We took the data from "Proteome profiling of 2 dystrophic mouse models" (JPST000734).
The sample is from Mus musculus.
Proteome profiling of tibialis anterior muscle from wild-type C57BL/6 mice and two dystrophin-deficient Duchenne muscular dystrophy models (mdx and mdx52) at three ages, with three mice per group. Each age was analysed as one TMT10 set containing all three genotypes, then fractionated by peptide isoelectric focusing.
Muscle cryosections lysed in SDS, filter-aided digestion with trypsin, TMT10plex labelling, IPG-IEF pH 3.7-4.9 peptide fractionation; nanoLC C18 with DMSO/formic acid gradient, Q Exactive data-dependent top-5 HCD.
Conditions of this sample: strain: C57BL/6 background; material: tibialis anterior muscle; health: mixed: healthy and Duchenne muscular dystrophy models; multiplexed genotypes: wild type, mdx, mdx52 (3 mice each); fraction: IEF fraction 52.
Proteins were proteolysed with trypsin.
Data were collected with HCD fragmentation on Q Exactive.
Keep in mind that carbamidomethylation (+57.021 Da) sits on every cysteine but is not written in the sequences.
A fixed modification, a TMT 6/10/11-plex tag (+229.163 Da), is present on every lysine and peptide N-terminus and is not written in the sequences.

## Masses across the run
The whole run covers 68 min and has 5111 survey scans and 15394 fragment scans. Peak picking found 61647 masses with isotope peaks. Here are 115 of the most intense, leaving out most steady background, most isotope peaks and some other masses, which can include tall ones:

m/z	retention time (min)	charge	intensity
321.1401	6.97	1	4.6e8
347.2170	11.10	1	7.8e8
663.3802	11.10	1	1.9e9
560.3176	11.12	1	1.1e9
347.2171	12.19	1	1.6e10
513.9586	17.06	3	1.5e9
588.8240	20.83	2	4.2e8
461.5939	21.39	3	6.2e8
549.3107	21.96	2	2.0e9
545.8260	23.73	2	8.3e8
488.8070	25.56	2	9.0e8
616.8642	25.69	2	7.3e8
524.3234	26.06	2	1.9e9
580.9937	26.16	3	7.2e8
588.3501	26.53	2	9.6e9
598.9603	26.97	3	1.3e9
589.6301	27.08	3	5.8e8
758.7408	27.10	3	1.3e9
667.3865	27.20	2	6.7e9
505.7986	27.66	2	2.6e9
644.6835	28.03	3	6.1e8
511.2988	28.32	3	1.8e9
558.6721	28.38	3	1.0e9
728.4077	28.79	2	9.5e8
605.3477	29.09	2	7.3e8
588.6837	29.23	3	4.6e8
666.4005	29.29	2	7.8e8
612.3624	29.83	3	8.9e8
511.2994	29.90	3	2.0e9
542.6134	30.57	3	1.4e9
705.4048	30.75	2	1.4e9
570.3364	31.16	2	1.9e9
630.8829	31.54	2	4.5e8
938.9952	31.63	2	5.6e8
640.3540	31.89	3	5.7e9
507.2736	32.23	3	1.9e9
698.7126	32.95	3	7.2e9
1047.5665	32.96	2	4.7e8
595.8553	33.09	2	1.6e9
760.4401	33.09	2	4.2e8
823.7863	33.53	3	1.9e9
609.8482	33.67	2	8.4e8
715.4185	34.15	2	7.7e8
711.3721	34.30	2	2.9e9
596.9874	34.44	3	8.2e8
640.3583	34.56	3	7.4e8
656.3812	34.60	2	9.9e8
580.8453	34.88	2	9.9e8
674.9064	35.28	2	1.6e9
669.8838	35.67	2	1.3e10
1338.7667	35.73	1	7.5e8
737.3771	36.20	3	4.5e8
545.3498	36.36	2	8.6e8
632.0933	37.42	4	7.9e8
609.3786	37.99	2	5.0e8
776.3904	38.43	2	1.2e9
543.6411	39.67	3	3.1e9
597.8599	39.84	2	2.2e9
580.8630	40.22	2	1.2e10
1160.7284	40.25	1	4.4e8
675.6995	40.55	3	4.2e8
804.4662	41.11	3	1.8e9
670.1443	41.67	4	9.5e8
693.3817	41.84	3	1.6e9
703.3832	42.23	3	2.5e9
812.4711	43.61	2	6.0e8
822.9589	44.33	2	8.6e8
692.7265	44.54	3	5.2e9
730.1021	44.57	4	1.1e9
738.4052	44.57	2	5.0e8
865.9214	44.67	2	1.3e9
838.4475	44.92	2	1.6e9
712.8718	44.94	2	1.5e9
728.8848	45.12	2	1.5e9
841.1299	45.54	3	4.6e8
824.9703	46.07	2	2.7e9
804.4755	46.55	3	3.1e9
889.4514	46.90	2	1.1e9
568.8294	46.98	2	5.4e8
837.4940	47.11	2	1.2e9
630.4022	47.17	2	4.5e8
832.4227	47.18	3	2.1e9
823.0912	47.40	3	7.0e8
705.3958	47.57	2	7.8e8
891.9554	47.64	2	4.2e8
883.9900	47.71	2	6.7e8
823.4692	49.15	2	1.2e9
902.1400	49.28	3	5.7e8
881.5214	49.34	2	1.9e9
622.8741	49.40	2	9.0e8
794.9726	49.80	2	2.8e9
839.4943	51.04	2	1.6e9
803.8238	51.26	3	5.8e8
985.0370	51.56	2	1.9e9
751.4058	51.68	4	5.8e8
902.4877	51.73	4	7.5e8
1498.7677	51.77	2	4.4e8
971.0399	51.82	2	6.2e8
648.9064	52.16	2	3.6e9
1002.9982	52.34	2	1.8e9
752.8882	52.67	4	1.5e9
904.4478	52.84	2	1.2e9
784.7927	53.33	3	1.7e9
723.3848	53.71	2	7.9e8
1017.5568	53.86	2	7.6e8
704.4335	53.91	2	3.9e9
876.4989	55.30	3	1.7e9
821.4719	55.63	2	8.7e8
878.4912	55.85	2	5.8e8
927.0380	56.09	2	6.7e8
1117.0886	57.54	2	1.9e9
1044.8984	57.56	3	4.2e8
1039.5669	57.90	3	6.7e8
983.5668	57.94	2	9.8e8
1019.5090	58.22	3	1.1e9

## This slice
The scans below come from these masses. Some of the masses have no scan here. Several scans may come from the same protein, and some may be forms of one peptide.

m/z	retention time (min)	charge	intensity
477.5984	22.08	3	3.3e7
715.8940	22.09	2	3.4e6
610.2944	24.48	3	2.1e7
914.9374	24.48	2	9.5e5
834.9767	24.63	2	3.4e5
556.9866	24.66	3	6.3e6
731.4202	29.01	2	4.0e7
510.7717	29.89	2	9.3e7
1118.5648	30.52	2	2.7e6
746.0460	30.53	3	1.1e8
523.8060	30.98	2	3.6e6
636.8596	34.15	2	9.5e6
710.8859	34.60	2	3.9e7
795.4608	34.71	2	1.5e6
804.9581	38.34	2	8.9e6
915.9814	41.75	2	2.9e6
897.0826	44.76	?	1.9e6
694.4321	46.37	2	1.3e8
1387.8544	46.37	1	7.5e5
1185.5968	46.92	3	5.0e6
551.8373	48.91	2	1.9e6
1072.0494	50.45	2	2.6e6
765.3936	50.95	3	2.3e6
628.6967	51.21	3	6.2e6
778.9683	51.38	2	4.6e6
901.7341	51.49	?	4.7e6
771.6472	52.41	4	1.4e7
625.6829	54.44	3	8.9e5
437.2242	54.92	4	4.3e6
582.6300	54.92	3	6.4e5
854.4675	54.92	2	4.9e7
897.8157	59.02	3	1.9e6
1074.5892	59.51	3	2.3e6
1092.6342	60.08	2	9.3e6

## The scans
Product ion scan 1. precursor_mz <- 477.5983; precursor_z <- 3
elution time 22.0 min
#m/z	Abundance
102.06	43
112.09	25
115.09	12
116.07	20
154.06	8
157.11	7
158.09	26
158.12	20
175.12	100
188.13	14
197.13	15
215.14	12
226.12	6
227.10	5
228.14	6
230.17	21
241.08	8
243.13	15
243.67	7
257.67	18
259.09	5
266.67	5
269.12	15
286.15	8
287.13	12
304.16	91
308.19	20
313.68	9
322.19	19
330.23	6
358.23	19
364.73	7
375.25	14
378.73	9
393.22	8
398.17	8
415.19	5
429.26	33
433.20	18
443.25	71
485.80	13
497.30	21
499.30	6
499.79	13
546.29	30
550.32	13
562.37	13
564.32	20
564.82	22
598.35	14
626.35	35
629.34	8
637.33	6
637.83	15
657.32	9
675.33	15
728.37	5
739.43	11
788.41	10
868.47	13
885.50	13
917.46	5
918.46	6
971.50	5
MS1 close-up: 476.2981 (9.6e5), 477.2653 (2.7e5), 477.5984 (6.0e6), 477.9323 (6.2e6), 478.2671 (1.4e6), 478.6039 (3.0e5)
Sequences that fit:
1. QRELEIEER | 99%
Fragment ions:
* 102.06 = E immonium
* 112.09 = R-NH3 immonium
* 157.11 = y1-H2O+
* 158.09 = y1-NH3+
* 175.12 = y1+
* 215.14 = internal EL-CO
* 230.17 = tag ion
* 241.08 = internal EE-H2O
* 243.13 = internal EL
* 257.67 = b2++
* 259.09 = internal EE
* 286.15 = y2-H2O+
* 287.13 = y2-NH3+
* 304.16 = y2+
* 313.68 = b3-NH3++
* 322.19 = b3++
* 330.23 = a1+
* 358.23 = b1+
* 378.73 = b4++
* 415.19 = y3-H2O+
* 433.20 = y3+
* 443.25 = b5++
* 497.30 = b2-NH3+
* 499.79 = b6++
* 546.29 = y4+
* 564.32 = b7++
* 564.82 = b7++ 13C
* 626.35 = b3-NH3+
* 657.32 = y5-H2O+
* 675.33 = y5+
* 739.43 = b4-NH3+
* 788.41 = y6+
* 868.47 = b5-NH3+
* 885.50 = b5+
* 917.46 = y7+

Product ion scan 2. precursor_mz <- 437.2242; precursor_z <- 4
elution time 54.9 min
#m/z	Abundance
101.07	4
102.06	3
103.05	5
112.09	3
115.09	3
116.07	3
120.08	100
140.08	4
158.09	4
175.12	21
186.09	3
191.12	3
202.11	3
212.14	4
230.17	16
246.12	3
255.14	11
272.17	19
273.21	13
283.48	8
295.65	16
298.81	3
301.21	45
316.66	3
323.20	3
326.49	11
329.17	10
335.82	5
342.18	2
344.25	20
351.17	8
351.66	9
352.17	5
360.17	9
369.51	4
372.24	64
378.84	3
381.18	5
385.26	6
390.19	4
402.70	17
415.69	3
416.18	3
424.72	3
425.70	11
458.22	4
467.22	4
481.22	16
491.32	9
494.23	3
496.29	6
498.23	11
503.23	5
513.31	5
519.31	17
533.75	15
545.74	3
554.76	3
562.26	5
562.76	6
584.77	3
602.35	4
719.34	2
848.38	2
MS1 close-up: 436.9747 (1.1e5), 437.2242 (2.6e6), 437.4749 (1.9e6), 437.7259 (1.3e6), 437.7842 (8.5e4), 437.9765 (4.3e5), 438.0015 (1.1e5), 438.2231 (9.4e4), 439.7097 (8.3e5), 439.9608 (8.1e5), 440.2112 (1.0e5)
Sequences that fit:
1. AAFTAFEEVQLPR with a calcium ion in place of two protons (+37.947 Da) (unlocalised) | 90%
Fragment ions:
* 101.07 = Q immonium
* 102.06 = E immonium
* 112.09 = R-NH3 immonium
* 120.08 = F immonium
* 158.09 = y1-NH3+
* 175.12 = y1+
* 230.17 = tag ion
* 255.14 = y2-NH3+
* 272.17 = y2+
* 273.21 = a1+
* 301.21 = b1+
* 344.25 = a2+
* 372.24 = b2+
* 381.18 = y6-H2O++
* 385.26 = y3+
* 390.19 = y6++
* 491.32 = a3+
* 496.29 = y4-NH3+
* 513.31 = y4+
* 519.31 = b3+
* 554.76 = y9-H2O++
* 602.35 = b4-H2O+

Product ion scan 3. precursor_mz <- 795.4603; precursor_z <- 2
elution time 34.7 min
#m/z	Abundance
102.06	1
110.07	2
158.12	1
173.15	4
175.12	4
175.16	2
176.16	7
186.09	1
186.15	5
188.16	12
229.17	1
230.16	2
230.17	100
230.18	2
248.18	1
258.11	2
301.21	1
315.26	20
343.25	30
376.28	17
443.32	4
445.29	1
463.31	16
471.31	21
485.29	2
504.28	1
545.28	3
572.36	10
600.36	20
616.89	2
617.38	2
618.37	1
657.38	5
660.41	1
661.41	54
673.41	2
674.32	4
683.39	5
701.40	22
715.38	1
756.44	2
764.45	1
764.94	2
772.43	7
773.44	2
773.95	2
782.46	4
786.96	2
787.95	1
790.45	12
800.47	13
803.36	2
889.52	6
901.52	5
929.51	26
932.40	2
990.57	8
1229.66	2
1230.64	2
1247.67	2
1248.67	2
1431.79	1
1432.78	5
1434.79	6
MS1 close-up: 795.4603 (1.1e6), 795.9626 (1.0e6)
Sequences that fit:
1. LQETVEPTSK | 99%
Fragment ions:
* 102.06 = E immonium
* 230.17 = tag ion
* 258.11 = internal QE
* 315.26 = a1+
* 343.25 = b1+
* 376.28 = y1+
* 443.32 = a2+
* 445.29 = y2-H2O+
* 463.31 = y2+
* 471.31 = b2+
* 572.36 = a3+
* 600.36 = b3+
* 661.41 = y4+
* 673.41 = a4+
* 683.39 = b4-H2O+
* 701.40 = b4+
* 782.46 = b5-H2O+
* 790.45 = y5+
* 800.47 = b5+
* 889.52 = y6+
* 901.52 = a6+
* 929.51 = b6+
* 990.57 = y7+
* 1229.66 = y9-H2O+
* 1230.64 = y9-NH3+
* 1247.67 = y9+
* 1248.67 = y9+ 13C

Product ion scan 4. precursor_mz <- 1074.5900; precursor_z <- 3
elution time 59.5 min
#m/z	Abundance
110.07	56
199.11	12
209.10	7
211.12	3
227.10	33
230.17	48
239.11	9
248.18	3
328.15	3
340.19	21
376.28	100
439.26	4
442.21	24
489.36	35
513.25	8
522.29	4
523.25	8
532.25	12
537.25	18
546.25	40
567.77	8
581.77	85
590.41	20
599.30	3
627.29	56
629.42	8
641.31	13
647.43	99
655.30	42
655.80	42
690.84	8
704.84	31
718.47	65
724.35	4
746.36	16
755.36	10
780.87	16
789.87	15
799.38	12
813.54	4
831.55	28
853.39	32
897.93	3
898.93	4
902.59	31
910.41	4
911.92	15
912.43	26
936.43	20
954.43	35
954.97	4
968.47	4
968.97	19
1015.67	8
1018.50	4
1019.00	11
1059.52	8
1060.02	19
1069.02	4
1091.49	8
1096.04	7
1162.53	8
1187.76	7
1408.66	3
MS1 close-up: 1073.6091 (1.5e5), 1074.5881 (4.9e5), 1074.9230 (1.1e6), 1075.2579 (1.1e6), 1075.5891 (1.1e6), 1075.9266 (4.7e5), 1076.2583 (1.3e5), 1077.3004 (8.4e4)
Sequences that fit:
1. N[-17.0265]DANPETHAFVTSPEIVTALAIAGTLK | 75%
2. something unlisted | 25%
Fragment ions:
* 110.07 = H immonium
* 199.11 = internal PE-CO
* 209.10 = internal HA
* 211.12 = internal TH-CO
* 227.10 = internal PE
* 230.17 = tag ion
* 239.11 = internal TH
* 328.15 = internal PET
* 340.19 = internal PEI
* 376.28 = y1+
* 439.26 = internal PEIV
* 442.21 = b2+
* 489.36 = y2+
* 513.25 = b3+
* 537.25 = b8-H2O++
* 546.25 = b8++
* 581.77 = b9++
* 590.41 = y3+
* 599.30 = a4+
* 627.29 = b4+
* 629.42 = y4-H2O+
* 647.43 = y4+
* 655.30 = b10++
* 655.80 = b10++ 13C
* 704.84 = b11++
* 718.47 = y5+
* 724.35 = b5+
* 746.36 = b12-H2O++
* 755.36 = b12++
* 789.87 = b13-H2O++
* 813.54 = y6-H2O+
* 831.55 = y6+
* 853.39 = b6+
* 902.59 = y7+
* 911.92 = b15++
* 912.43 = b15++ 13C
* 936.43 = b7-H2O+
* 954.43 = b7+
* 968.47 = b16++
* 1015.67 = y8+
* 1059.52 = b18-H2O++
* 1060.02 = b18-H2O++ 13C
* 1091.49 = b8+
* 1162.53 = b9+
* 1187.76 = y10+
* 1408.66 = b11+

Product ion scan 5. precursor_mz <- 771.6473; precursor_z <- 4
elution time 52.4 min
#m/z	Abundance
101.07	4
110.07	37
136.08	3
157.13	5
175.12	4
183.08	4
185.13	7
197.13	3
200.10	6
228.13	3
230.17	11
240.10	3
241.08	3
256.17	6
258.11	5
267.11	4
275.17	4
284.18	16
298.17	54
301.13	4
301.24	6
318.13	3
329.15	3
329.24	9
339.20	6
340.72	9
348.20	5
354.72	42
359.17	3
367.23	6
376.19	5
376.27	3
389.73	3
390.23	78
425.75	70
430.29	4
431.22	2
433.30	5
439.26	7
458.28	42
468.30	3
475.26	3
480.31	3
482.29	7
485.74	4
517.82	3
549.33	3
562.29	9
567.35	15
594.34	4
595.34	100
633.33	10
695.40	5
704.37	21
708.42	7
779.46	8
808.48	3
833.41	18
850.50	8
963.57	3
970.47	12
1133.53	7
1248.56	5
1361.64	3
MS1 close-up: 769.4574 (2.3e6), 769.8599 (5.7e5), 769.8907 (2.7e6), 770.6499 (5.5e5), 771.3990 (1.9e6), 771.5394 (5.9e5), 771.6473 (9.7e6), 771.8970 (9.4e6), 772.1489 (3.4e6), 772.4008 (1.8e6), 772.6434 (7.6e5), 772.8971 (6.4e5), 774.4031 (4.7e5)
Sequences that fit:
1. DHIIAAHEAFLNTITSRCLLDSNSR | 55%
2. DIHIAAHEAFLNTITSRCLLDSNSR | 5%
3. something unlisted | 40%
The peaks leave doubt about the order of one residue pair.
Fragment ions, assuming the first:
* 110.07 = H immonium
* 157.13 = internal IA-CO
* 175.12 = y1+
* 185.13 = internal IA
* 228.13 = internal LN
* 230.17 = tag ion
* 256.17 = internal IAA
* 267.11 = internal HE
* 298.17 = b3++
* 354.72 = b4++
* 359.17 = y3-NH3+
* 376.19 = y3+
* 390.23 = b5++
* 425.75 = b6++
* 567.35 = a3+
* 595.34 = b3+
* 708.42 = b4+
* 779.46 = b5+
* 850.50 = b6+

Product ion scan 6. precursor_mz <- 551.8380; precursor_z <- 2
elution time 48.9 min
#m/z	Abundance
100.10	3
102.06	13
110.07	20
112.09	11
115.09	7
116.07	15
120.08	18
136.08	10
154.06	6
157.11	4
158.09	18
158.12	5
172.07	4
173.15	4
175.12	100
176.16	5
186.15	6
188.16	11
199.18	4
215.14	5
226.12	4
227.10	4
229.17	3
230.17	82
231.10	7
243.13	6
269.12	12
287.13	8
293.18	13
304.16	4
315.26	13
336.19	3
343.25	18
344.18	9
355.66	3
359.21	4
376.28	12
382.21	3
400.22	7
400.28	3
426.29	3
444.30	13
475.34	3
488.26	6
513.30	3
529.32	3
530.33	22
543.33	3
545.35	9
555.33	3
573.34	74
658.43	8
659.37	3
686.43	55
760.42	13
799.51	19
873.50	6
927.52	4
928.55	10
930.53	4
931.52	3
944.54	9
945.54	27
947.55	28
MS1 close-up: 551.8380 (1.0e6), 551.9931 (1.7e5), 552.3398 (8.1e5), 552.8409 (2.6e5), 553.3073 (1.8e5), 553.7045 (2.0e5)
Sequences that fit:
1. LTELLER | 50%
2. ITEILER | 50%
The I/L forms fit the peaks equally well.
Fragment ions, assuming the first:
* 102.06 = E immonium
* 112.09 = R-NH3 immonium
* 157.11 = y1-H2O+
* 158.09 = y1-NH3+
* 175.12 = y1+
* 215.14 = internal EL-CO
* 230.17 = tag ion
* 231.10 = internal TE
* 243.13 = internal EL
* 287.13 = y2-NH3+
* 304.16 = y2+
* 315.26 = a1+
* 343.25 = b1+
* 344.18 = internal TEL
* 400.22 = y3-NH3+
* 426.29 = b2-H2O+
* 444.30 = b2+
* 513.30 = y4-NH3+
* 530.33 = y4+
* 545.35 = a3+
* 555.33 = b3-H2O+
* 573.34 = b3+
* 658.43 = a4+
* 659.37 = y5+
* 686.43 = b4+
* 760.42 = y6+
* 799.51 = b5+
* 928.55 = b6+

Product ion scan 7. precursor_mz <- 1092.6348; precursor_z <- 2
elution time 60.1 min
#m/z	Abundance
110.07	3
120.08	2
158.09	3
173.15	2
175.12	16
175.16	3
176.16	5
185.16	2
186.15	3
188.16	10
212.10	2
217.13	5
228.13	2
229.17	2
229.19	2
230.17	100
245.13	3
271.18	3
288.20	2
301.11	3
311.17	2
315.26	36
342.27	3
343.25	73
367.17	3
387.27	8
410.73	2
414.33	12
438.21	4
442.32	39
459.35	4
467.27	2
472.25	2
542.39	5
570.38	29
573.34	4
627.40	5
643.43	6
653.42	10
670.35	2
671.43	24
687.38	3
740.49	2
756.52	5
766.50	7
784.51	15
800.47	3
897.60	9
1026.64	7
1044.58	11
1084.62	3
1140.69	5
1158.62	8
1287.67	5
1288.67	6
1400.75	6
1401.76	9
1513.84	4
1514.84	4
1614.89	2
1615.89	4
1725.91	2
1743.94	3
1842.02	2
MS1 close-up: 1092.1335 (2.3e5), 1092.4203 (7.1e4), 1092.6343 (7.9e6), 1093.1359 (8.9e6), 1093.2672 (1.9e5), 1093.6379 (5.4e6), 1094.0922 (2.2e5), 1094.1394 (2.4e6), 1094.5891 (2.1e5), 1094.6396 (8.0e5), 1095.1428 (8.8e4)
Sequences that fit:
1. LVQTIIENPFLNGEVIR | 99%
Fragment ions:
* 120.08 = F immonium
* 158.09 = y1-NH3+
* 175.12 = y1+
* 212.10 = internal NP
* 217.13 = internal PF-CO
* 228.13 = internal VQ
* 230.17 = tag ion
* 245.13 = internal PF
* 271.18 = y2-NH3+
* 288.20 = y2+
* 301.11 = internal NGE
* 315.26 = a1+
* 343.25 = b1+
* 387.27 = y3+
* 414.33 = a2+
* 442.32 = b2+
* 472.25 = internal NPFL
* 542.39 = a3+
* 570.38 = b3+
* 573.34 = y5+
* 643.43 = a4+
* 653.42 = b4-H2O+
* 670.35 = y6-NH3+
* 671.43 = b4+
* 687.38 = y6+
* 756.52 = a5+
* 766.50 = b5-H2O+
* 784.51 = b5+
* 800.47 = y7+
* 897.60 = b6+
* 1026.64 = b7+
* 1044.58 = y9+
* 1140.69 = b8+
* 1158.62 = y10+
* 1287.67 = y11+
* 1288.67 = y11+ 13C
* 1400.75 = y12+
* 1401.76 = y12+ 13C
* 1513.84 = y13+
* 1514.84 = y13+ 13C
* 1614.89 = y14+
* 1615.89 = y14+ 13C
* 1725.91 = y15-NH3+
* 1842.02 = y16+

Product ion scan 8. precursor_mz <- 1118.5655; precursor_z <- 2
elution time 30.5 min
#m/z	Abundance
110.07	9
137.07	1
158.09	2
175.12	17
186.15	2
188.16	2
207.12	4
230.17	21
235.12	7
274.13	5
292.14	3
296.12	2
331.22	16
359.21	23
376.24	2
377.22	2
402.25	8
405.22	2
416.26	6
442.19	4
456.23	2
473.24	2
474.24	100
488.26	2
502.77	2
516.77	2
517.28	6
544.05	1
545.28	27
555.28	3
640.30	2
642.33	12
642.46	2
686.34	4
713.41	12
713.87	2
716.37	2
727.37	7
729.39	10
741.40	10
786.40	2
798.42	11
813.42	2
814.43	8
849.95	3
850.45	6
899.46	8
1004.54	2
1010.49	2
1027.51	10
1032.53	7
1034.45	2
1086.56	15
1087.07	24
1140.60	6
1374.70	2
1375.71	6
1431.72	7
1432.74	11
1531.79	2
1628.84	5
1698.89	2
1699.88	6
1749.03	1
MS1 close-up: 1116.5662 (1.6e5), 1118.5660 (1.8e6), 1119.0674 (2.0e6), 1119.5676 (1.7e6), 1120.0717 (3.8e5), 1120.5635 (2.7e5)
Sequences that fit:
1. EDAPVGPHLQSM[+15.9949]PSEQIR | 99%
Fragment ions:
* 110.07 = H immonium
* 158.09 = y1-NH3+
* 175.12 = y1+
* 207.12 = internal PH-CO
* 230.17 = tag ion
* 235.12 = internal PH
* 292.14 = internal GPH
* 331.22 = a1+
* 359.21 = b1+
* 405.22 = internal GPHL
* 416.26 = y3+
* 442.19 = internal PSEQ
* 456.23 = b2-H2O+
* 474.24 = b2+
* 488.26 = internal PVGPH
* 517.28 = a3+
* 545.28 = b3+
* 555.28 = internal PSEQI
* 642.33 = b4+
* 713.41 = a5+
* 729.39 = y6+
* 741.40 = b5+
* 798.42 = b6+
* 899.46 = y8-CH4SO+
* 1004.54 = a8+
* 1027.51 = y9-CH4SO+
* 1032.53 = b8+
* 1086.56 = precursor-CH4SO++
* 1087.07 = precursor-CH4SO++ 13C
* 1140.60 = y10-CH4SO+
* 1374.70 = y12-CH4SO+
* 1698.89 = y16-CH4SO+

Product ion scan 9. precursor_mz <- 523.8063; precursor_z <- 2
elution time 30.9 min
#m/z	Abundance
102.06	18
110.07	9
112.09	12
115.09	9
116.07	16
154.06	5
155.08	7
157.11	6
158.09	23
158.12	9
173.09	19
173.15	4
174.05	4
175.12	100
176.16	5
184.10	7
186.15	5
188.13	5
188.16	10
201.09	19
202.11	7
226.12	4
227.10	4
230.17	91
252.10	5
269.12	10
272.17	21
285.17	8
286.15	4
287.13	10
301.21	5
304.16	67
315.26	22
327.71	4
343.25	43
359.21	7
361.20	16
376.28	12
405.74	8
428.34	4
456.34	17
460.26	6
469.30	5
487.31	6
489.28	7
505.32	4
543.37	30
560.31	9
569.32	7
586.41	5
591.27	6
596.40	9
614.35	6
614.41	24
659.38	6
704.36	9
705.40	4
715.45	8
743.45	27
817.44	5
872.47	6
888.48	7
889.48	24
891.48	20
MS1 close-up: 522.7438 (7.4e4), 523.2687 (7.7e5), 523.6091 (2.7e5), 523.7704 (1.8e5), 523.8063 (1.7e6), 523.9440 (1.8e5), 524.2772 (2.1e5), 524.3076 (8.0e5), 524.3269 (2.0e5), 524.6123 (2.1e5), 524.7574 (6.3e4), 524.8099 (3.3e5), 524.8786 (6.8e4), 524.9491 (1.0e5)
Sequences that fit:
1. LLSAEER | 99%
Fragment ions:
* 102.06 = E immonium
* 112.09 = R-NH3 immonium
* 157.11 = y1-H2O+
* 158.09 = y1-NH3+
* 173.09 = internal AE-CO
* 175.12 = y1+
* 201.09 = internal AE
* 230.17 = tag ion
* 286.15 = y2-H2O+
* 287.13 = y2-NH3+
* 304.16 = y2+
* 315.26 = a1+
* 343.25 = b1+
* 428.34 = a2+
* 456.34 = b2+
* 543.37 = b3+
* 586.41 = a4+
* 591.27 = y5+
* 596.40 = b4-H2O+
* 614.41 = b4+
* 704.36 = y6+
* 715.45 = a5+
* 743.45 = b5+

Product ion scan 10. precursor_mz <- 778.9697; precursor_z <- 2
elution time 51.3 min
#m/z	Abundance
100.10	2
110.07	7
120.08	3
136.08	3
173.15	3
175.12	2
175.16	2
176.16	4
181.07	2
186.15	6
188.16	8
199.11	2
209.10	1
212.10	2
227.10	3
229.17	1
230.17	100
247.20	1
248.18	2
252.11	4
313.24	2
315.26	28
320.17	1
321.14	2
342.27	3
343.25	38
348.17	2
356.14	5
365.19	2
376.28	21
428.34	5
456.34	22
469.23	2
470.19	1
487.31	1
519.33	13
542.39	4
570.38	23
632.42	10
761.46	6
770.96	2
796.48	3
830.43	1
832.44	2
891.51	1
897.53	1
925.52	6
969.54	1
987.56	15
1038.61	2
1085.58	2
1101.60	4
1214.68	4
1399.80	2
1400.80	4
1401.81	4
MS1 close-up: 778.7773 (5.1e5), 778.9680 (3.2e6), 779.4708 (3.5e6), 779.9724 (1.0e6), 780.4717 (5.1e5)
Sequences that fit:
1. ILNPEEIE[+14.0157]K | 90%
Fragment ions:
* 199.11 = internal PE-CO
* 212.10 = internal NP
* 227.10 = internal PE
* 230.17 = tag ion
* 315.26 = a1+
* 343.25 = b1+
* 356.14 = internal PEE
* 376.28 = y1+
* 428.34 = a2+
* 456.34 = b2+
* 469.23 = internal PEEI
* 470.19 = internal NPEE
* 519.33 = y2+
* 542.39 = a3+
* 570.38 = b3+
* 632.42 = y3+
* 761.46 = y4+
* 796.48 = b5+
* 897.53 = a6+
* 925.52 = b6+
* 969.54 = y6-H2O+
* 987.56 = y6+
* 1038.61 = b7+
* 1101.60 = y7+
* 1214.68 = y8+

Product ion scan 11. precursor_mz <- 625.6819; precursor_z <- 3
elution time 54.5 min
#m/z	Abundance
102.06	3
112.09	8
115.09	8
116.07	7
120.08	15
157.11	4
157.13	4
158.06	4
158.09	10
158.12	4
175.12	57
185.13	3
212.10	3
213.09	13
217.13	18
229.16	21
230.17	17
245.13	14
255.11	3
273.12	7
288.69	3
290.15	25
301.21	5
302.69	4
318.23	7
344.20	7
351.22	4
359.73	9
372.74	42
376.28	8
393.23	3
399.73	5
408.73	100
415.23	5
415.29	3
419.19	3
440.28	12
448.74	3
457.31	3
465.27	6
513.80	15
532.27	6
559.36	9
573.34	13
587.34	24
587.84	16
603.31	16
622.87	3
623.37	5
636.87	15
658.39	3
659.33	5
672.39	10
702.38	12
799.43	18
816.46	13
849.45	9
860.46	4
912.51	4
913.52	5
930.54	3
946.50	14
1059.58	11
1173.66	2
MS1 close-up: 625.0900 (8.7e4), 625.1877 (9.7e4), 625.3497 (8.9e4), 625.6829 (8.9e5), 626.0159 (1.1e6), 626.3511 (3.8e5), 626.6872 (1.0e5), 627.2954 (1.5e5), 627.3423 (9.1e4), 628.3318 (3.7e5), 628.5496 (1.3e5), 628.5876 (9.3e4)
Sequences that fit:
1. ARFPDLPFVALEDR | 99%
Fragment ions:
* 102.06 = E immonium
* 112.09 = R-NH3 immonium
* 120.08 = F immonium
* 157.11 = y1-H2O+
* 157.13 = internal AL-CO
* 158.09 = y1-NH3+
* 175.12 = y1+
* 185.13 = internal AL
* 213.09 = internal PD
* 217.13 = internal FP-CO
* 229.16 = b2++
* 230.17 = tag ion
* 245.13 = internal FP
* 273.12 = y2-NH3+
* 290.15 = y2+
* 301.21 = b1+
* 302.69 = b3++
* 344.20 = internal PFV
* 351.22 = b4++
* 399.73 = b5-H2O++
* 408.73 = b5++
* 415.23 = internal PFVA
* 419.19 = y3+
* 440.28 = b2-NH3+
* 457.31 = b2+
* 465.27 = b6++
* 513.80 = b7++
* 532.27 = y4+
* 603.31 = y5+
* 636.87 = b9++
* 672.39 = b10++
* 702.38 = y6+
* 799.43 = b5-NH3+
* 816.46 = b5+
* 849.45 = y7+
* 912.51 = b6-NH3+
* 946.50 = y8+
* 1059.58 = y9+
* 1173.66 = b8+

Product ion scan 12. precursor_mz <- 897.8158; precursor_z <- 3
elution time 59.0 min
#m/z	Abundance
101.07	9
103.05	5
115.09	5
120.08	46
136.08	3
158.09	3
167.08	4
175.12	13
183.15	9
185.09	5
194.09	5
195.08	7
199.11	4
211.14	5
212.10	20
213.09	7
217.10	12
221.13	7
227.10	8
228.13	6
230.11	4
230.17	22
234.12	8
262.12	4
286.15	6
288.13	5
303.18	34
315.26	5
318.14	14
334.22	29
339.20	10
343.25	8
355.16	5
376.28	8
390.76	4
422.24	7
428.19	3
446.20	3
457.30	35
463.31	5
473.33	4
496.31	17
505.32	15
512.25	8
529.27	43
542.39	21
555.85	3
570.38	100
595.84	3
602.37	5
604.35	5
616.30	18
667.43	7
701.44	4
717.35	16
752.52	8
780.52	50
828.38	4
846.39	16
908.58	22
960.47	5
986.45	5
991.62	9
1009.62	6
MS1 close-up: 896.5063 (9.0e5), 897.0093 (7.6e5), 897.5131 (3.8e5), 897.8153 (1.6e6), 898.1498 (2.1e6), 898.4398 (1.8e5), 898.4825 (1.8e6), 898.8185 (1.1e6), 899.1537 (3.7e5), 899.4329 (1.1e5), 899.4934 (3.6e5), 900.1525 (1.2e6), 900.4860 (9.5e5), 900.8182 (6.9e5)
Sequences that fit:
1. INLPIQTFSALN[+0.9840]FRETSPEQR | 75%
2. INLPIQTFSALNFRETSPEQR picked at isotope +1 | 10%
Either deamidation, or the instrument picked a heavier isotope.
Fragment ions, assuming the first:
* 101.07 = Q immonium
* 120.08 = F immonium
* 158.09 = y1-NH3+
* 167.08 = internal SP-H2O
* 175.12 = y1+
* 183.15 = internal LP-CO
* 185.09 = internal SP
* 199.11 = internal PE-CO
* 211.14 = internal LP
* 212.10 = internal QT-H2O
* 227.10 = internal PE
* 228.13 = internal NL
* 230.11 = internal QT
* 230.17 = tag ion
* 286.15 = y2-NH3+
* 303.18 = y2+
* 315.26 = a1+
* 339.20 = internal PIQ
* 343.25 = b1+
* 355.16 = internal PEQ
* 457.30 = b2+
* 512.25 = y4-NH3+
* 529.27 = y4+
* 542.39 = a3+
* 570.38 = b3+
* 616.30 = y5+
* 667.43 = b4+
* 717.35 = y6+
* 752.52 = a5+
* 780.52 = b5+
* 828.38 = y7-H2O+
* 846.39 = y7+
* 908.58 = b6+
* 991.62 = b7-H2O+
* 1009.62 = b7+

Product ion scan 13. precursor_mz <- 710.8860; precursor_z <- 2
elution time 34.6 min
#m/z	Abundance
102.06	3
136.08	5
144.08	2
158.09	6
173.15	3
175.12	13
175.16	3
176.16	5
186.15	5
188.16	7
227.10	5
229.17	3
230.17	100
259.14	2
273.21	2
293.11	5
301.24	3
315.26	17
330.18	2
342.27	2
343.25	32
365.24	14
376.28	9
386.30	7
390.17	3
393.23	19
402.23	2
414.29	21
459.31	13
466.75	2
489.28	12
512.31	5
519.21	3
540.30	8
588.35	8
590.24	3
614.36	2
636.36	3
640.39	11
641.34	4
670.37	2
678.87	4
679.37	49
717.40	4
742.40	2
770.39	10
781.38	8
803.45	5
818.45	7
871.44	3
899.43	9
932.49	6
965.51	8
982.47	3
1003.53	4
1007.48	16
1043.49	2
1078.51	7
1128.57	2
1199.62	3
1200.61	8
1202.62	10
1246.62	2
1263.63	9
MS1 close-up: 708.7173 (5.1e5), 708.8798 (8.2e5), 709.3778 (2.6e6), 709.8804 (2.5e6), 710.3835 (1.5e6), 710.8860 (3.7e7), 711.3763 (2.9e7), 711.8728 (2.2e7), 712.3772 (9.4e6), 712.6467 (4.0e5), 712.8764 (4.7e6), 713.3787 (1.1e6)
Sequences that fit:
1. LAPEYEAAATR | 99%
Fragment ions:
* 102.06 = E immonium
* 136.08 = Y immonium
* 158.09 = y1-NH3+
* 175.12 = y1+
* 230.17 = tag ion
* 259.14 = y2-NH3+
* 315.26 = a1+
* 330.18 = y3-NH3+
* 343.25 = b1+
* 386.30 = a2+
* 390.17 = internal PEY
* 414.29 = b2+
* 489.28 = y5+
* 519.21 = internal PEYE
* 590.24 = internal PEYEA
* 640.39 = b4+
* 781.38 = y7+
* 803.45 = b5+
* 932.49 = b6+
* 1003.53 = b7+
* 1007.48 = y9+
* 1078.51 = y10+

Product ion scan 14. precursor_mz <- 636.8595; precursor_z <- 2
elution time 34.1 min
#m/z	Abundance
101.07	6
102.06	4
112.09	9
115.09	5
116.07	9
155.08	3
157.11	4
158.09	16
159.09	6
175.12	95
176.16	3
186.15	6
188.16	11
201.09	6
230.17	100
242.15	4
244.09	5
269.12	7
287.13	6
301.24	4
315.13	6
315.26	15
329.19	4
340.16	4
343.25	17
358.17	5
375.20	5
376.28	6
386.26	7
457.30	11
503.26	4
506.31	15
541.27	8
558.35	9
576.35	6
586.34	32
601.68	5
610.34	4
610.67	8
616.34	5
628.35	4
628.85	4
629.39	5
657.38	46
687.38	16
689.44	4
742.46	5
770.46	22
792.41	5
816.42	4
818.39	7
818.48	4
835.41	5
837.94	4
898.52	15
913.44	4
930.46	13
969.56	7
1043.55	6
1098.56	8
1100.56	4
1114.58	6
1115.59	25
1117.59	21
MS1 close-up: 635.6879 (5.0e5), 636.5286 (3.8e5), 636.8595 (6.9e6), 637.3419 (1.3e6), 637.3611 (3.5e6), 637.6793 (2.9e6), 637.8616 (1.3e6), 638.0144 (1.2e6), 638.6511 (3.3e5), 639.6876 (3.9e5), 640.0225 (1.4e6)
Sequences that fit:
1. LNEALQAER | 99%
Fragment ions:
* 101.07 = Q immonium
* 102.06 = E immonium
* 112.09 = R-NH3 immonium
* 157.11 = y1-H2O+
* 158.09 = y1-NH3+
* 175.12 = y1+
* 201.09 = internal EA
* 230.17 = tag ion
* 242.15 = internal LQ
* 244.09 = internal NE
* 287.13 = y2-NH3+
* 315.13 = internal NEA
* 315.26 = a1+
* 343.25 = b1+
* 358.17 = y3-NH3+
* 375.20 = y3+
* 457.30 = b2+
* 503.26 = y4+
* 558.35 = a3+
* 586.34 = b3+
* 616.34 = y5+
* 628.35 = precursor-NH3++
* 628.85 = precursor-NH3++ 13C
* 657.38 = b4+
* 687.38 = y6+
* 770.46 = b5+
* 816.42 = y7+
* 898.52 = b6+
* 913.44 = y8-NH3+
* 930.46 = y8+
* 969.56 = b7+

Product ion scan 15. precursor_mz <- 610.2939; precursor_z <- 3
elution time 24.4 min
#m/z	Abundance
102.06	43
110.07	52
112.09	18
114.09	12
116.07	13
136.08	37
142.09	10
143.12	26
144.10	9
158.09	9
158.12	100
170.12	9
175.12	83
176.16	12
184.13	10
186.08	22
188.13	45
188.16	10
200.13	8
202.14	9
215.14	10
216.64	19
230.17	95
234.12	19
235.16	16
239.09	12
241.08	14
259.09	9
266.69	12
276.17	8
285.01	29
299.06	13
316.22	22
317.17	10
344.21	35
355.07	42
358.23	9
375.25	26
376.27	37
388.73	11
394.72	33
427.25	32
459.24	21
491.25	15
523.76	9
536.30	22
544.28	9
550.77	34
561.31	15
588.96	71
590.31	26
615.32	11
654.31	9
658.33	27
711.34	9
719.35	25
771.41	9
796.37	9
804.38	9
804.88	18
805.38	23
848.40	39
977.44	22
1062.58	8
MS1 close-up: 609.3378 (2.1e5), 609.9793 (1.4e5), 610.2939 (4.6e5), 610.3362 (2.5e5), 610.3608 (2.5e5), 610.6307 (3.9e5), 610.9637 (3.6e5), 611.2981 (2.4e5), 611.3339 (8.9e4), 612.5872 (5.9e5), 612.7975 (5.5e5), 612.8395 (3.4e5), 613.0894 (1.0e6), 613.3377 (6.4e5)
Sequences that fit:
1. NM[+15.9949]YEEEINETRR | 99%
Fragment ions:
* 102.06 = E immonium
* 112.09 = R-NH3 immonium
* 136.08 = Y immonium
* 158.09 = y1-NH3+
* 175.12 = y1+
* 216.64 = y3++
* 230.17 = tag ion
* 316.22 = a1+
* 344.21 = b1+
* 394.72 = y6++
* 427.25 = b2-CH4SO+
* 459.24 = y7++
* 491.25 = b2+
* 523.76 = y8++
* 544.28 = y4-NH3+
* 561.31 = y4+
* 588.96 = precursor-CH4SO+++
* 590.31 = b3-CH4SO+
* 654.31 = b3+
* 658.33 = y5-NH3+
* 719.35 = b4-CH4SO+
* 771.41 = y6-NH3+
* 848.40 = b5-CH4SO+
* 977.44 = b6-CH4SO+

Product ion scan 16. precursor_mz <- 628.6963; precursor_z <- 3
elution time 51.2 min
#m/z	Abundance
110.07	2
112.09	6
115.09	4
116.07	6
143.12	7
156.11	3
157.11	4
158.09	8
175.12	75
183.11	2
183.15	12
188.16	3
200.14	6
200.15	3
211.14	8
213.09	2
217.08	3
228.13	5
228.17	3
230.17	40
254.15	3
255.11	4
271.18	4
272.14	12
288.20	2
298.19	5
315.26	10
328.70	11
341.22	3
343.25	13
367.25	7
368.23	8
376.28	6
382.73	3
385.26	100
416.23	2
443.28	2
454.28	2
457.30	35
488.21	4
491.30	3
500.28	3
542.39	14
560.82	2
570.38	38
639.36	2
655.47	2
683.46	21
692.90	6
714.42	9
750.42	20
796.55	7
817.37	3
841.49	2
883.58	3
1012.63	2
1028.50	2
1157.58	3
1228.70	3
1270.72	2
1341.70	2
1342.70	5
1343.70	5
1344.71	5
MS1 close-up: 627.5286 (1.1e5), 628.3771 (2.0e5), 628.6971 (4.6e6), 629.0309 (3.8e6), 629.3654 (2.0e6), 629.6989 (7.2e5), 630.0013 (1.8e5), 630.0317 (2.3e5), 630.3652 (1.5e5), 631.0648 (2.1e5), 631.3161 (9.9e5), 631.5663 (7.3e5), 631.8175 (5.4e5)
Sequences that fit:
1. INIILSETDRDPLR | 99%
Fragment ions:
* 112.09 = R-NH3 immonium
* 157.11 = y1-H2O+
* 158.09 = y1-NH3+
* 175.12 = y1+
* 183.15 = internal PL-CO
* 200.14 = internal NI-CO
* 211.14 = internal PL
* 213.09 = internal DP
* 217.08 = internal SE
* 228.13 = internal NI
* 230.17 = tag ion
* 271.18 = y2-NH3+
* 272.14 = internal DR
* 288.20 = y2+
* 315.26 = a1+
* 328.70 = y5++
* 341.22 = internal NII
* 343.25 = b1+
* 367.25 = y3-H2O+
* 368.23 = y3-NH3+
* 385.26 = y3+
* 457.30 = b2+
* 488.21 = internal TDRD
* 500.28 = y4+
* 542.39 = a3+
* 570.38 = b3+
* 639.36 = y5-NH3+
* 655.47 = a4+
* 683.46 = b4+
* 692.90 = b10++
* 750.42 = b11++
* 796.55 = b5+
* 883.58 = b6+
* 1012.63 = b7+
* 1228.70 = b9+

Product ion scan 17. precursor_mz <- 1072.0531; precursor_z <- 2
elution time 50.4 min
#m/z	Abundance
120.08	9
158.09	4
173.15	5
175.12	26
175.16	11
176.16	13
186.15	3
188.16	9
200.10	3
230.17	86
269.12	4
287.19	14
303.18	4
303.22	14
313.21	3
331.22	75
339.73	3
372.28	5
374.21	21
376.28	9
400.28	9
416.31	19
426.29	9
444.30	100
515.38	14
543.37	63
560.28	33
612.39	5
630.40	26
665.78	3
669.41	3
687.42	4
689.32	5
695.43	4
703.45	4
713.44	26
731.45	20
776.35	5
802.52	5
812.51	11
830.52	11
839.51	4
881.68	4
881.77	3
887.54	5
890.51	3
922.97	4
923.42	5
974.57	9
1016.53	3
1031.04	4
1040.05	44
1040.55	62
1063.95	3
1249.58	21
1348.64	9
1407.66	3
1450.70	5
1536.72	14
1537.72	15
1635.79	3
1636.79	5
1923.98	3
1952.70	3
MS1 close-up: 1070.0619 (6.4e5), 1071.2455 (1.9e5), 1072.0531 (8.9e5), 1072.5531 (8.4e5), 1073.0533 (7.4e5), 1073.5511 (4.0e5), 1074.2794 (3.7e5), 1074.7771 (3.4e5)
Sequences that fit:
1. TLVSTVGSM[+15.9949]VFSEGEAQR | 99%
Fragment ions:
* 120.08 = F immonium
* 158.09 = y1-NH3+
* 175.12 = y1+
* 200.10 = internal AQ
* 230.17 = tag ion
* 303.18 = y2+
* 303.22 = a1+
* 331.22 = b1+
* 374.21 = y3+
* 416.31 = a2+
* 426.29 = b2-H2O+
* 444.30 = b2+
* 515.38 = a3+
* 543.37 = b3+
* 560.28 = y5+
* 612.39 = b4-H2O+
* 630.40 = b4+
* 689.32 = y6+
* 713.44 = b5-H2O+
* 731.45 = b5+
* 776.35 = y7+
* 802.52 = a6+
* 812.51 = b6-H2O+
* 830.52 = b6+
* 887.54 = b7+
* 923.42 = y8+
* 974.57 = b8+
* 1040.05 = precursor-CH4SO++
* 1040.55 = precursor-CH4SO++ 13C
* 1249.58 = y12-CH4SO+
* 1348.64 = y13-CH4SO+
* 1536.72 = y15-CH4SO+
* 1537.72 = y15-CH4SO+ 13C
* 1635.79 = y16-CH4SO+
* 1636.79 = y16-CH4SO+ 13C

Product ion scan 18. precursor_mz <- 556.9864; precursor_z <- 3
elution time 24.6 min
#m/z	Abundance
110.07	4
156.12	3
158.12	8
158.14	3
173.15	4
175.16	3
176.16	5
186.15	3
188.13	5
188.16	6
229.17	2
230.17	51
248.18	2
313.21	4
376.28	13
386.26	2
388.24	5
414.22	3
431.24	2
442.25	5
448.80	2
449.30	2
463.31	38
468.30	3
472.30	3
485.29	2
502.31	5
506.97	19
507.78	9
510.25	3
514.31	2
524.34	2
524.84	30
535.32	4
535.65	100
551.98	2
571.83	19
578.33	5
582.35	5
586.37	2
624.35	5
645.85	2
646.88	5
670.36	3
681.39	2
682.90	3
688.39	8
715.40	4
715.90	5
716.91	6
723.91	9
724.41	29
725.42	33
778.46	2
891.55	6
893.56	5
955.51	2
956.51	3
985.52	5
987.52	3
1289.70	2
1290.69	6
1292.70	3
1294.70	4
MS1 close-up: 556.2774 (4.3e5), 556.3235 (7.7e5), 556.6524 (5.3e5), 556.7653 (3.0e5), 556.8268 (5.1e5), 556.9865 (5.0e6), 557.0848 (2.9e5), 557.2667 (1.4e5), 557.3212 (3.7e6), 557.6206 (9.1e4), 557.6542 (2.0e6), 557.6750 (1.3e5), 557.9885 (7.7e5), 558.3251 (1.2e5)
Sequences that fit:
1. M[+15.9949]EDIKDSK | 99%
Fragment ions:
* 230.17 = tag ion
* 376.28 = y1+
* 442.25 = b2-CH4SO+
* 463.31 = y2+
* 468.30 = y4++
* 524.84 = y5++
* 535.65 = precursor-CH4SO+++
* 578.33 = y3+
* 582.35 = y6++
* 646.88 = y7++
* 670.36 = b4-CH4SO+

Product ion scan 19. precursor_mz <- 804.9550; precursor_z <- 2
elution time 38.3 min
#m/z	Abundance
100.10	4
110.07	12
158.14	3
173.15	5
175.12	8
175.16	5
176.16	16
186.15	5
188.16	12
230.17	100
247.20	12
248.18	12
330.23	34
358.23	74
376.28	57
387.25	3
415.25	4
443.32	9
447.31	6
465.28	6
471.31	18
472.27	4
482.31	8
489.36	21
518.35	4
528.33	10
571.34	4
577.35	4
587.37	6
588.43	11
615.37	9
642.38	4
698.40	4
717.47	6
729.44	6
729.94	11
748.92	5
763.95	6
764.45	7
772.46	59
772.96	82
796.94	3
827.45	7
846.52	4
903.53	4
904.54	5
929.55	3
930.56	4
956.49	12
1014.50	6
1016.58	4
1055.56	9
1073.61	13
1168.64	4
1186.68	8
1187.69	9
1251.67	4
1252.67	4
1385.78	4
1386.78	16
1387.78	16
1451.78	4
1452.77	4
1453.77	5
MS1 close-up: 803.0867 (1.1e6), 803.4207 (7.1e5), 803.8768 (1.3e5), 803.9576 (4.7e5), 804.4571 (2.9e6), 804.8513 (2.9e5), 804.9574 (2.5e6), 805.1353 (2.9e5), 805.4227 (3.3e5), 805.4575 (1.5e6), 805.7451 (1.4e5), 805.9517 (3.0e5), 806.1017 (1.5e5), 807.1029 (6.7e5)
Sequences that fit:
1. QLGSM[+15.9949]EEVLK picked at isotope +1 | 90%
Fragment ions:
* 230.17 = tag ion
* 330.23 = a1+
* 358.23 = b1+
* 376.28 = y1+
* 415.25 = y5-NH3++
* 443.32 = a2+
* 471.31 = b2+
* 489.36 = y2+
* 528.33 = b3+
* 587.37 = a4+
* 588.43 = y3+
* 615.37 = b4+
* 698.40 = b5-CH4SO+
* 717.47 = y4+
* 772.46 = precursor-CH4SO++
* 772.96 = precursor-CH4SO++ 13C
* 827.45 = b6-CH4SO+
* 846.52 = y5+
* 929.55 = y6-CH4SO+
* 930.56 = y6-CH4SO+ 13C
* 956.49 = b7-CH4SO+
* 1016.58 = y7-CH4SO+
* 1055.56 = b8-CH4SO+
* 1073.61 = y8-CH4SO+
* 1168.64 = b9-CH4SO+
* 1186.68 = y9-CH4SO+
* 1187.69 = y9-CH4SO+ 13C
Likely interfering peptide: QGGVAEENLPPIR [z=2] - y1+ 175.12, b3+ 472.27, y4+ 482.31, b4+ 571.34, b5+ 642.38, b8+ 1014.50, y12+ 1251.67

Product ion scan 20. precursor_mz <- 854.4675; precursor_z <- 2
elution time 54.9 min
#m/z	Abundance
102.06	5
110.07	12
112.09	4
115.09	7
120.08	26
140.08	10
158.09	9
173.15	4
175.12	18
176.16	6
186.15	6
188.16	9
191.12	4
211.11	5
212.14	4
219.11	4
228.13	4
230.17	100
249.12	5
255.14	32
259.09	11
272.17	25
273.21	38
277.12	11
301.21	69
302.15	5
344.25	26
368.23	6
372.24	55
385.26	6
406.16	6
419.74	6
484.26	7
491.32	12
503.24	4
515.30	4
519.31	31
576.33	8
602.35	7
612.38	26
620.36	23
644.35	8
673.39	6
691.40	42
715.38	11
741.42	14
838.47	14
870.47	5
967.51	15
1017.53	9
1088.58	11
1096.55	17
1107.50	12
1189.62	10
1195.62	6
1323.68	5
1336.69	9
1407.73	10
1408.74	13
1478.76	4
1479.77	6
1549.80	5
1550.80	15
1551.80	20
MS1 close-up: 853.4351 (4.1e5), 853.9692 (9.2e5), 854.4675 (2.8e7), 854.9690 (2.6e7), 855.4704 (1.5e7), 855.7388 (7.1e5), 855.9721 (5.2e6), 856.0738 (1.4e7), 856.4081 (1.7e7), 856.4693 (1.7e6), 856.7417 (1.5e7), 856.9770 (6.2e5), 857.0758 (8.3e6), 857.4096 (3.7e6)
Compared with scan 2, the neutral mass is about 37.95 Da lighter. Recurring here: scan 2's b1+, b2+, b3+, y1+, y2+ and y3+.
Sequences that fit:
1. AAFTAFEEVQLPR | 99%
Fragment ions:
* 102.06 = E immonium
* 112.09 = R-NH3 immonium
* 120.08 = F immonium
* 158.09 = y1-NH3+
* 175.12 = y1+
* 191.12 = internal AF-CO
* 219.11 = internal AF
* 228.13 = internal VQ
* 230.17 = tag ion
* 249.12 = internal FT
* 255.14 = y2-NH3+
* 259.09 = internal EE
* 272.17 = y2+
* 273.21 = a1+
* 277.12 = internal FE
* 301.21 = b1+
* 344.25 = a2+
* 368.23 = y3-NH3+
* 372.24 = b2+
* 385.26 = y3+
* 406.16 = internal FEE
* 491.32 = a3+
* 519.31 = b3+
* 602.35 = b4-H2O+
* 612.38 = y5+
* 620.36 = b4+
* 673.39 = b5-H2O+
* 691.40 = b5+
* 741.42 = y6+
* 838.47 = b6+
* 870.47 = y7+
* 967.51 = b7+
* 1017.53 = y8+
* 1088.58 = y9+
* 1096.55 = b8+
* 1189.62 = y10+
* 1195.62 = b9+
* 1323.68 = b10+
* 1336.69 = y11+
* 1407.73 = y12+
* 1408.74 = y12+ 13C

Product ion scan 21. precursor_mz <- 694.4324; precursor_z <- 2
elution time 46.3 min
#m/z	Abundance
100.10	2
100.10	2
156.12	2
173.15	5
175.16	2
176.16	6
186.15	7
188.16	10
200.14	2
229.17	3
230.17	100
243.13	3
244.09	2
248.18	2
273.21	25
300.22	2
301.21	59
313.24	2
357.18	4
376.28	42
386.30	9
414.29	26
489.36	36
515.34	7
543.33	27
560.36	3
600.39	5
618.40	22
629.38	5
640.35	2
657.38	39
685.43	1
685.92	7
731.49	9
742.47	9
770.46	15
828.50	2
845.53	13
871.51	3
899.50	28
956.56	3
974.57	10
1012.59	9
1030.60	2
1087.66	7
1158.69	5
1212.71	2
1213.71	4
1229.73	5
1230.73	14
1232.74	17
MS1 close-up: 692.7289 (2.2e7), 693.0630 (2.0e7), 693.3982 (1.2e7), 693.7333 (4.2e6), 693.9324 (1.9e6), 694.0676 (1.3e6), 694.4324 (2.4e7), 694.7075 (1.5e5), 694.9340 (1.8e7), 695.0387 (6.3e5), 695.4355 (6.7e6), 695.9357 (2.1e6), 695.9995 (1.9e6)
Sequences that fit:
1. ALENIELK | 99%
Fragment ions:
* 230.17 = tag ion
* 243.13 = internal LE
* 244.09 = internal EN
* 273.21 = a1+
* 301.21 = b1+
* 357.18 = internal LEN
* 376.28 = y1+
* 386.30 = a2+
* 414.29 = b2+
* 489.36 = y2+
* 515.34 = a3+
* 543.33 = b3+
* 600.39 = y3-H2O+
* 618.40 = y3+
* 629.38 = a4+
* 640.35 = b4-NH3+
* 657.38 = b4+
* 685.43 = precursor-H2O++
* 685.92 = precursor-NH3++
* 731.49 = y4+
* 742.47 = a5+
* 770.46 = b5+
* 828.50 = y5-NH3+
* 845.53 = y5+
* 871.51 = a6+
* 899.50 = b6+
* 956.56 = y6-H2O+
* 974.57 = y6+
* 1012.59 = b7+
* 1087.66 = y7+

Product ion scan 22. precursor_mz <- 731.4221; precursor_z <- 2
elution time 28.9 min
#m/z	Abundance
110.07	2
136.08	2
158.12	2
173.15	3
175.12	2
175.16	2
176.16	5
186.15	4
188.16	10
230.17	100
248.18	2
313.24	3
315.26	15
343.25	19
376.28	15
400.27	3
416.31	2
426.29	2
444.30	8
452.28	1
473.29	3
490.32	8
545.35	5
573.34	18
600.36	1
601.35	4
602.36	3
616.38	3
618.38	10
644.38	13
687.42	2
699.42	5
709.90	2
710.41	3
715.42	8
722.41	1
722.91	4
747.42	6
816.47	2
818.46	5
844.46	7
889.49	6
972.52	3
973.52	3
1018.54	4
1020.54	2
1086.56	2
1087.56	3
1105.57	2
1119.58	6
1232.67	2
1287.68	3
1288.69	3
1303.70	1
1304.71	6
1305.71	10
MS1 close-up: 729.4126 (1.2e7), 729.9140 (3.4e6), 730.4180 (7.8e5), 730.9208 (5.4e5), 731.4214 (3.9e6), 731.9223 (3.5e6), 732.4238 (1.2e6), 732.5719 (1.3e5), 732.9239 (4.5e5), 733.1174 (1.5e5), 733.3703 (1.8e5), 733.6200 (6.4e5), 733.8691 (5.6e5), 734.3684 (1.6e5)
Sequences that fit:
1. LTEAAEQNK | 99%
Fragment ions:
* 230.17 = tag ion
* 315.26 = a1+
* 343.25 = b1+
* 376.28 = y1+
* 416.31 = a2+
* 426.29 = b2-H2O+
* 444.30 = b2+
* 473.29 = y2-NH3+
* 490.32 = y2+
* 545.35 = a3+
* 573.34 = b3+
* 600.36 = y3-H2O+
* 601.35 = y3-NH3+
* 616.38 = a4+
* 618.38 = y3+
* 644.38 = b4+
* 687.42 = a5+
* 715.42 = b5+
* 722.41 = precursor-H2O++
* 722.91 = precursor-NH3++
* 747.42 = y4+
* 816.47 = a6+
* 818.46 = y5+
* 844.46 = b6+
* 889.49 = y6+
* 972.52 = b7+
* 973.52 = b7+ 13C
* 1018.54 = y7+
* 1086.56 = b8+
* 1119.58 = y8+

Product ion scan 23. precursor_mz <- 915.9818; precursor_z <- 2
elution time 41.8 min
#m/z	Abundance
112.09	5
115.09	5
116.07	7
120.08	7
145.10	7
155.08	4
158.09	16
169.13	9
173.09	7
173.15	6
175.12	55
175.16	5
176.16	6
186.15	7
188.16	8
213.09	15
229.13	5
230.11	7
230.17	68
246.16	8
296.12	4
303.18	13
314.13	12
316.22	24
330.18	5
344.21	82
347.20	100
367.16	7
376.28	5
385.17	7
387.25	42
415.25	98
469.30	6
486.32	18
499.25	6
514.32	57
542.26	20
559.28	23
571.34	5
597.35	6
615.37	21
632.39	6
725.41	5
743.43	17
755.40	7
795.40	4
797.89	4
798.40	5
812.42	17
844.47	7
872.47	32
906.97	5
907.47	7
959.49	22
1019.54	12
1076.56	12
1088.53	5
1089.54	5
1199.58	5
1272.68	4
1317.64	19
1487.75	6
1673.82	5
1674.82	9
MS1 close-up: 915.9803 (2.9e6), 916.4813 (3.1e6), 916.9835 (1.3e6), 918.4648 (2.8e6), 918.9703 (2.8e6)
Sequences that fit:
1. NAVTQEFGPVPDTAR | 99%
Fragment ions:
* 112.09 = R-NH3 immonium
* 120.08 = F immonium
* 145.10 = internal TA-CO
* 155.08 = internal GP
* 158.09 = y1-NH3+
* 173.09 = internal TA
* 175.12 = y1+
* 213.09 = internal PD
* 229.13 = y2-NH3+
* 230.11 = internal TQ
* 230.17 = tag ion
* 246.16 = y2+
* 296.12 = internal PDT-H2O
* 314.13 = internal PDT
* 316.22 = a1+
* 330.18 = y3-NH3+
* 344.21 = b1+
* 347.20 = y3+
* 385.17 = internal PDTA
* 387.25 = a2+
* 415.25 = b2+
* 486.32 = a3+
* 514.32 = b3+
* 542.26 = y5-NH3+
* 559.28 = y5+
* 597.35 = b4-H2O+
* 615.37 = b4+
* 725.41 = b5-H2O+
* 743.43 = b5+
* 755.40 = y7+
* 795.40 = y8-NH3+
* 812.42 = y8+
* 844.47 = a6+
* 872.47 = b6+
* 906.97 = precursor-H2O++
* 907.47 = precursor-NH3++
* 959.49 = y9+
* 1019.54 = b7+
* 1076.56 = b8+
* 1088.53 = y10+
* 1089.54 = y10+ 13C
* 1199.58 = y11-NH3+
* 1272.68 = b10+
* 1317.64 = y12+
* 1487.75 = y14+

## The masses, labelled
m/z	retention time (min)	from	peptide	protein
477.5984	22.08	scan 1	QRELEIEER	Eif3a
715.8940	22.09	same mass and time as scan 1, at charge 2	QRELEIEER	Eif3a
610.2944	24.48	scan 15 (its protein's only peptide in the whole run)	NM[+15.9949]YEEEINETRR	Lmnb1 (rests on one peptide)
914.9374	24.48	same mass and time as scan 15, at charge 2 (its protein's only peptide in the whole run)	NM[+15.9949]YEEEINETRR	Lmnb1 (rests on one peptide)
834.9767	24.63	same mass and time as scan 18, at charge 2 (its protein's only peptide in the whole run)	M[+15.9949]EDIKDSK	Entpd1 (rests on one peptide)
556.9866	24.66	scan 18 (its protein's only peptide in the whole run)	M[+15.9949]EDIKDSK	Entpd1 (rests on one peptide)
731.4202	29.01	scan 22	LTEAAEQNK	Nefm
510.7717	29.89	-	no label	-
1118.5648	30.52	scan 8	EDAPVGPHLQSM[+15.9949]PSEQIR	Eif3a
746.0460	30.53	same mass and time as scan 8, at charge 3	EDAPVGPHLQSM[+15.9949]PSEQIR	Eif3a
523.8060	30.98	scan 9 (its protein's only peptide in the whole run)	LLSAEER	Septin5 (or a close relative) (rests on one peptide)
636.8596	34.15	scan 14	LNEALQAER	Pde4dip
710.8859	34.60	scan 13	LAPEYEAAATR	Pdia3
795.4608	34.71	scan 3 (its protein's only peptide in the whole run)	LQETVEPTSK	Nasp (rests on one peptide)
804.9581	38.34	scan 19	QLGSM[+15.9949]EEVLK picked at isotope +1	-
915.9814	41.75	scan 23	NAVTQEFGPVPDTAR	Aco2
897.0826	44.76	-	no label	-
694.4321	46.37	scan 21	ALENIELK	Rpl3l
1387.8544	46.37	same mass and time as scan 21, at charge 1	ALENIELK	Rpl3l
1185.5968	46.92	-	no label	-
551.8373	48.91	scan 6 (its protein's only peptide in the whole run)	LTELLER (I or L uncertain)	Tyk2 (or a close relative) (rests on one peptide)
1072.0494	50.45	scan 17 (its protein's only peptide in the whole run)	TLVSTVGSM[+15.9949]VFSEGEAQR	Rrbp1 (rests on one peptide)
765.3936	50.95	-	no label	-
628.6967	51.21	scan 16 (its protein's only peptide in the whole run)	INIILSETDRDPLR	Nif3l1 (rests on one peptide)
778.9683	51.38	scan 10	ILNPEEIE[+14.0157]K	Psma7
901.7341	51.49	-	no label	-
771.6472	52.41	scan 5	DHIIAAHEAFLNTITSRCLLDSNSR (uncertain)	Tubgcp3, if the peptide is right
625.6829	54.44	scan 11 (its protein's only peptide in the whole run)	ARFPDLPFVALEDR	Nt5m (rests on one peptide)
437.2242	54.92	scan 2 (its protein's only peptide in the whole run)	AAFTAFEEVQLPR with a calcium ion in place of two protons (+37.947 Da); the site is not settled	Ccdc124 (rests on one peptide)
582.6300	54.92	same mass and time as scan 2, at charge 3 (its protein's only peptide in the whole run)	AAFTAFEEVQLPR and a calcium ion in place of two protons (+37.947 Da), position not fixed by the fragments	Ccdc124 (rests on one peptide)
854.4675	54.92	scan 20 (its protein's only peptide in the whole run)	AAFTAFEEVQLPR	Ccdc124 (rests on one peptide)
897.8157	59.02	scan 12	INLPIQTFSALN[+0.9840]FRETSPEQR (uncertain)	Des
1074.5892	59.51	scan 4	N[-17.0265]DANPETHAFVTSPEIVTALAIAGTLK (uncertain)	Aco2, if the peptide is right
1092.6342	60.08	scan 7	LVQTIIENPFLNGEVIR	Hsd17b10

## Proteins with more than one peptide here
- Scans 1 and 8: 2 peptides of Eukaryotic translation initiation factor 3 subunit A (Eif3a, P23116). These scans cover residues 503-520 and 860-868 of its 1344 residues.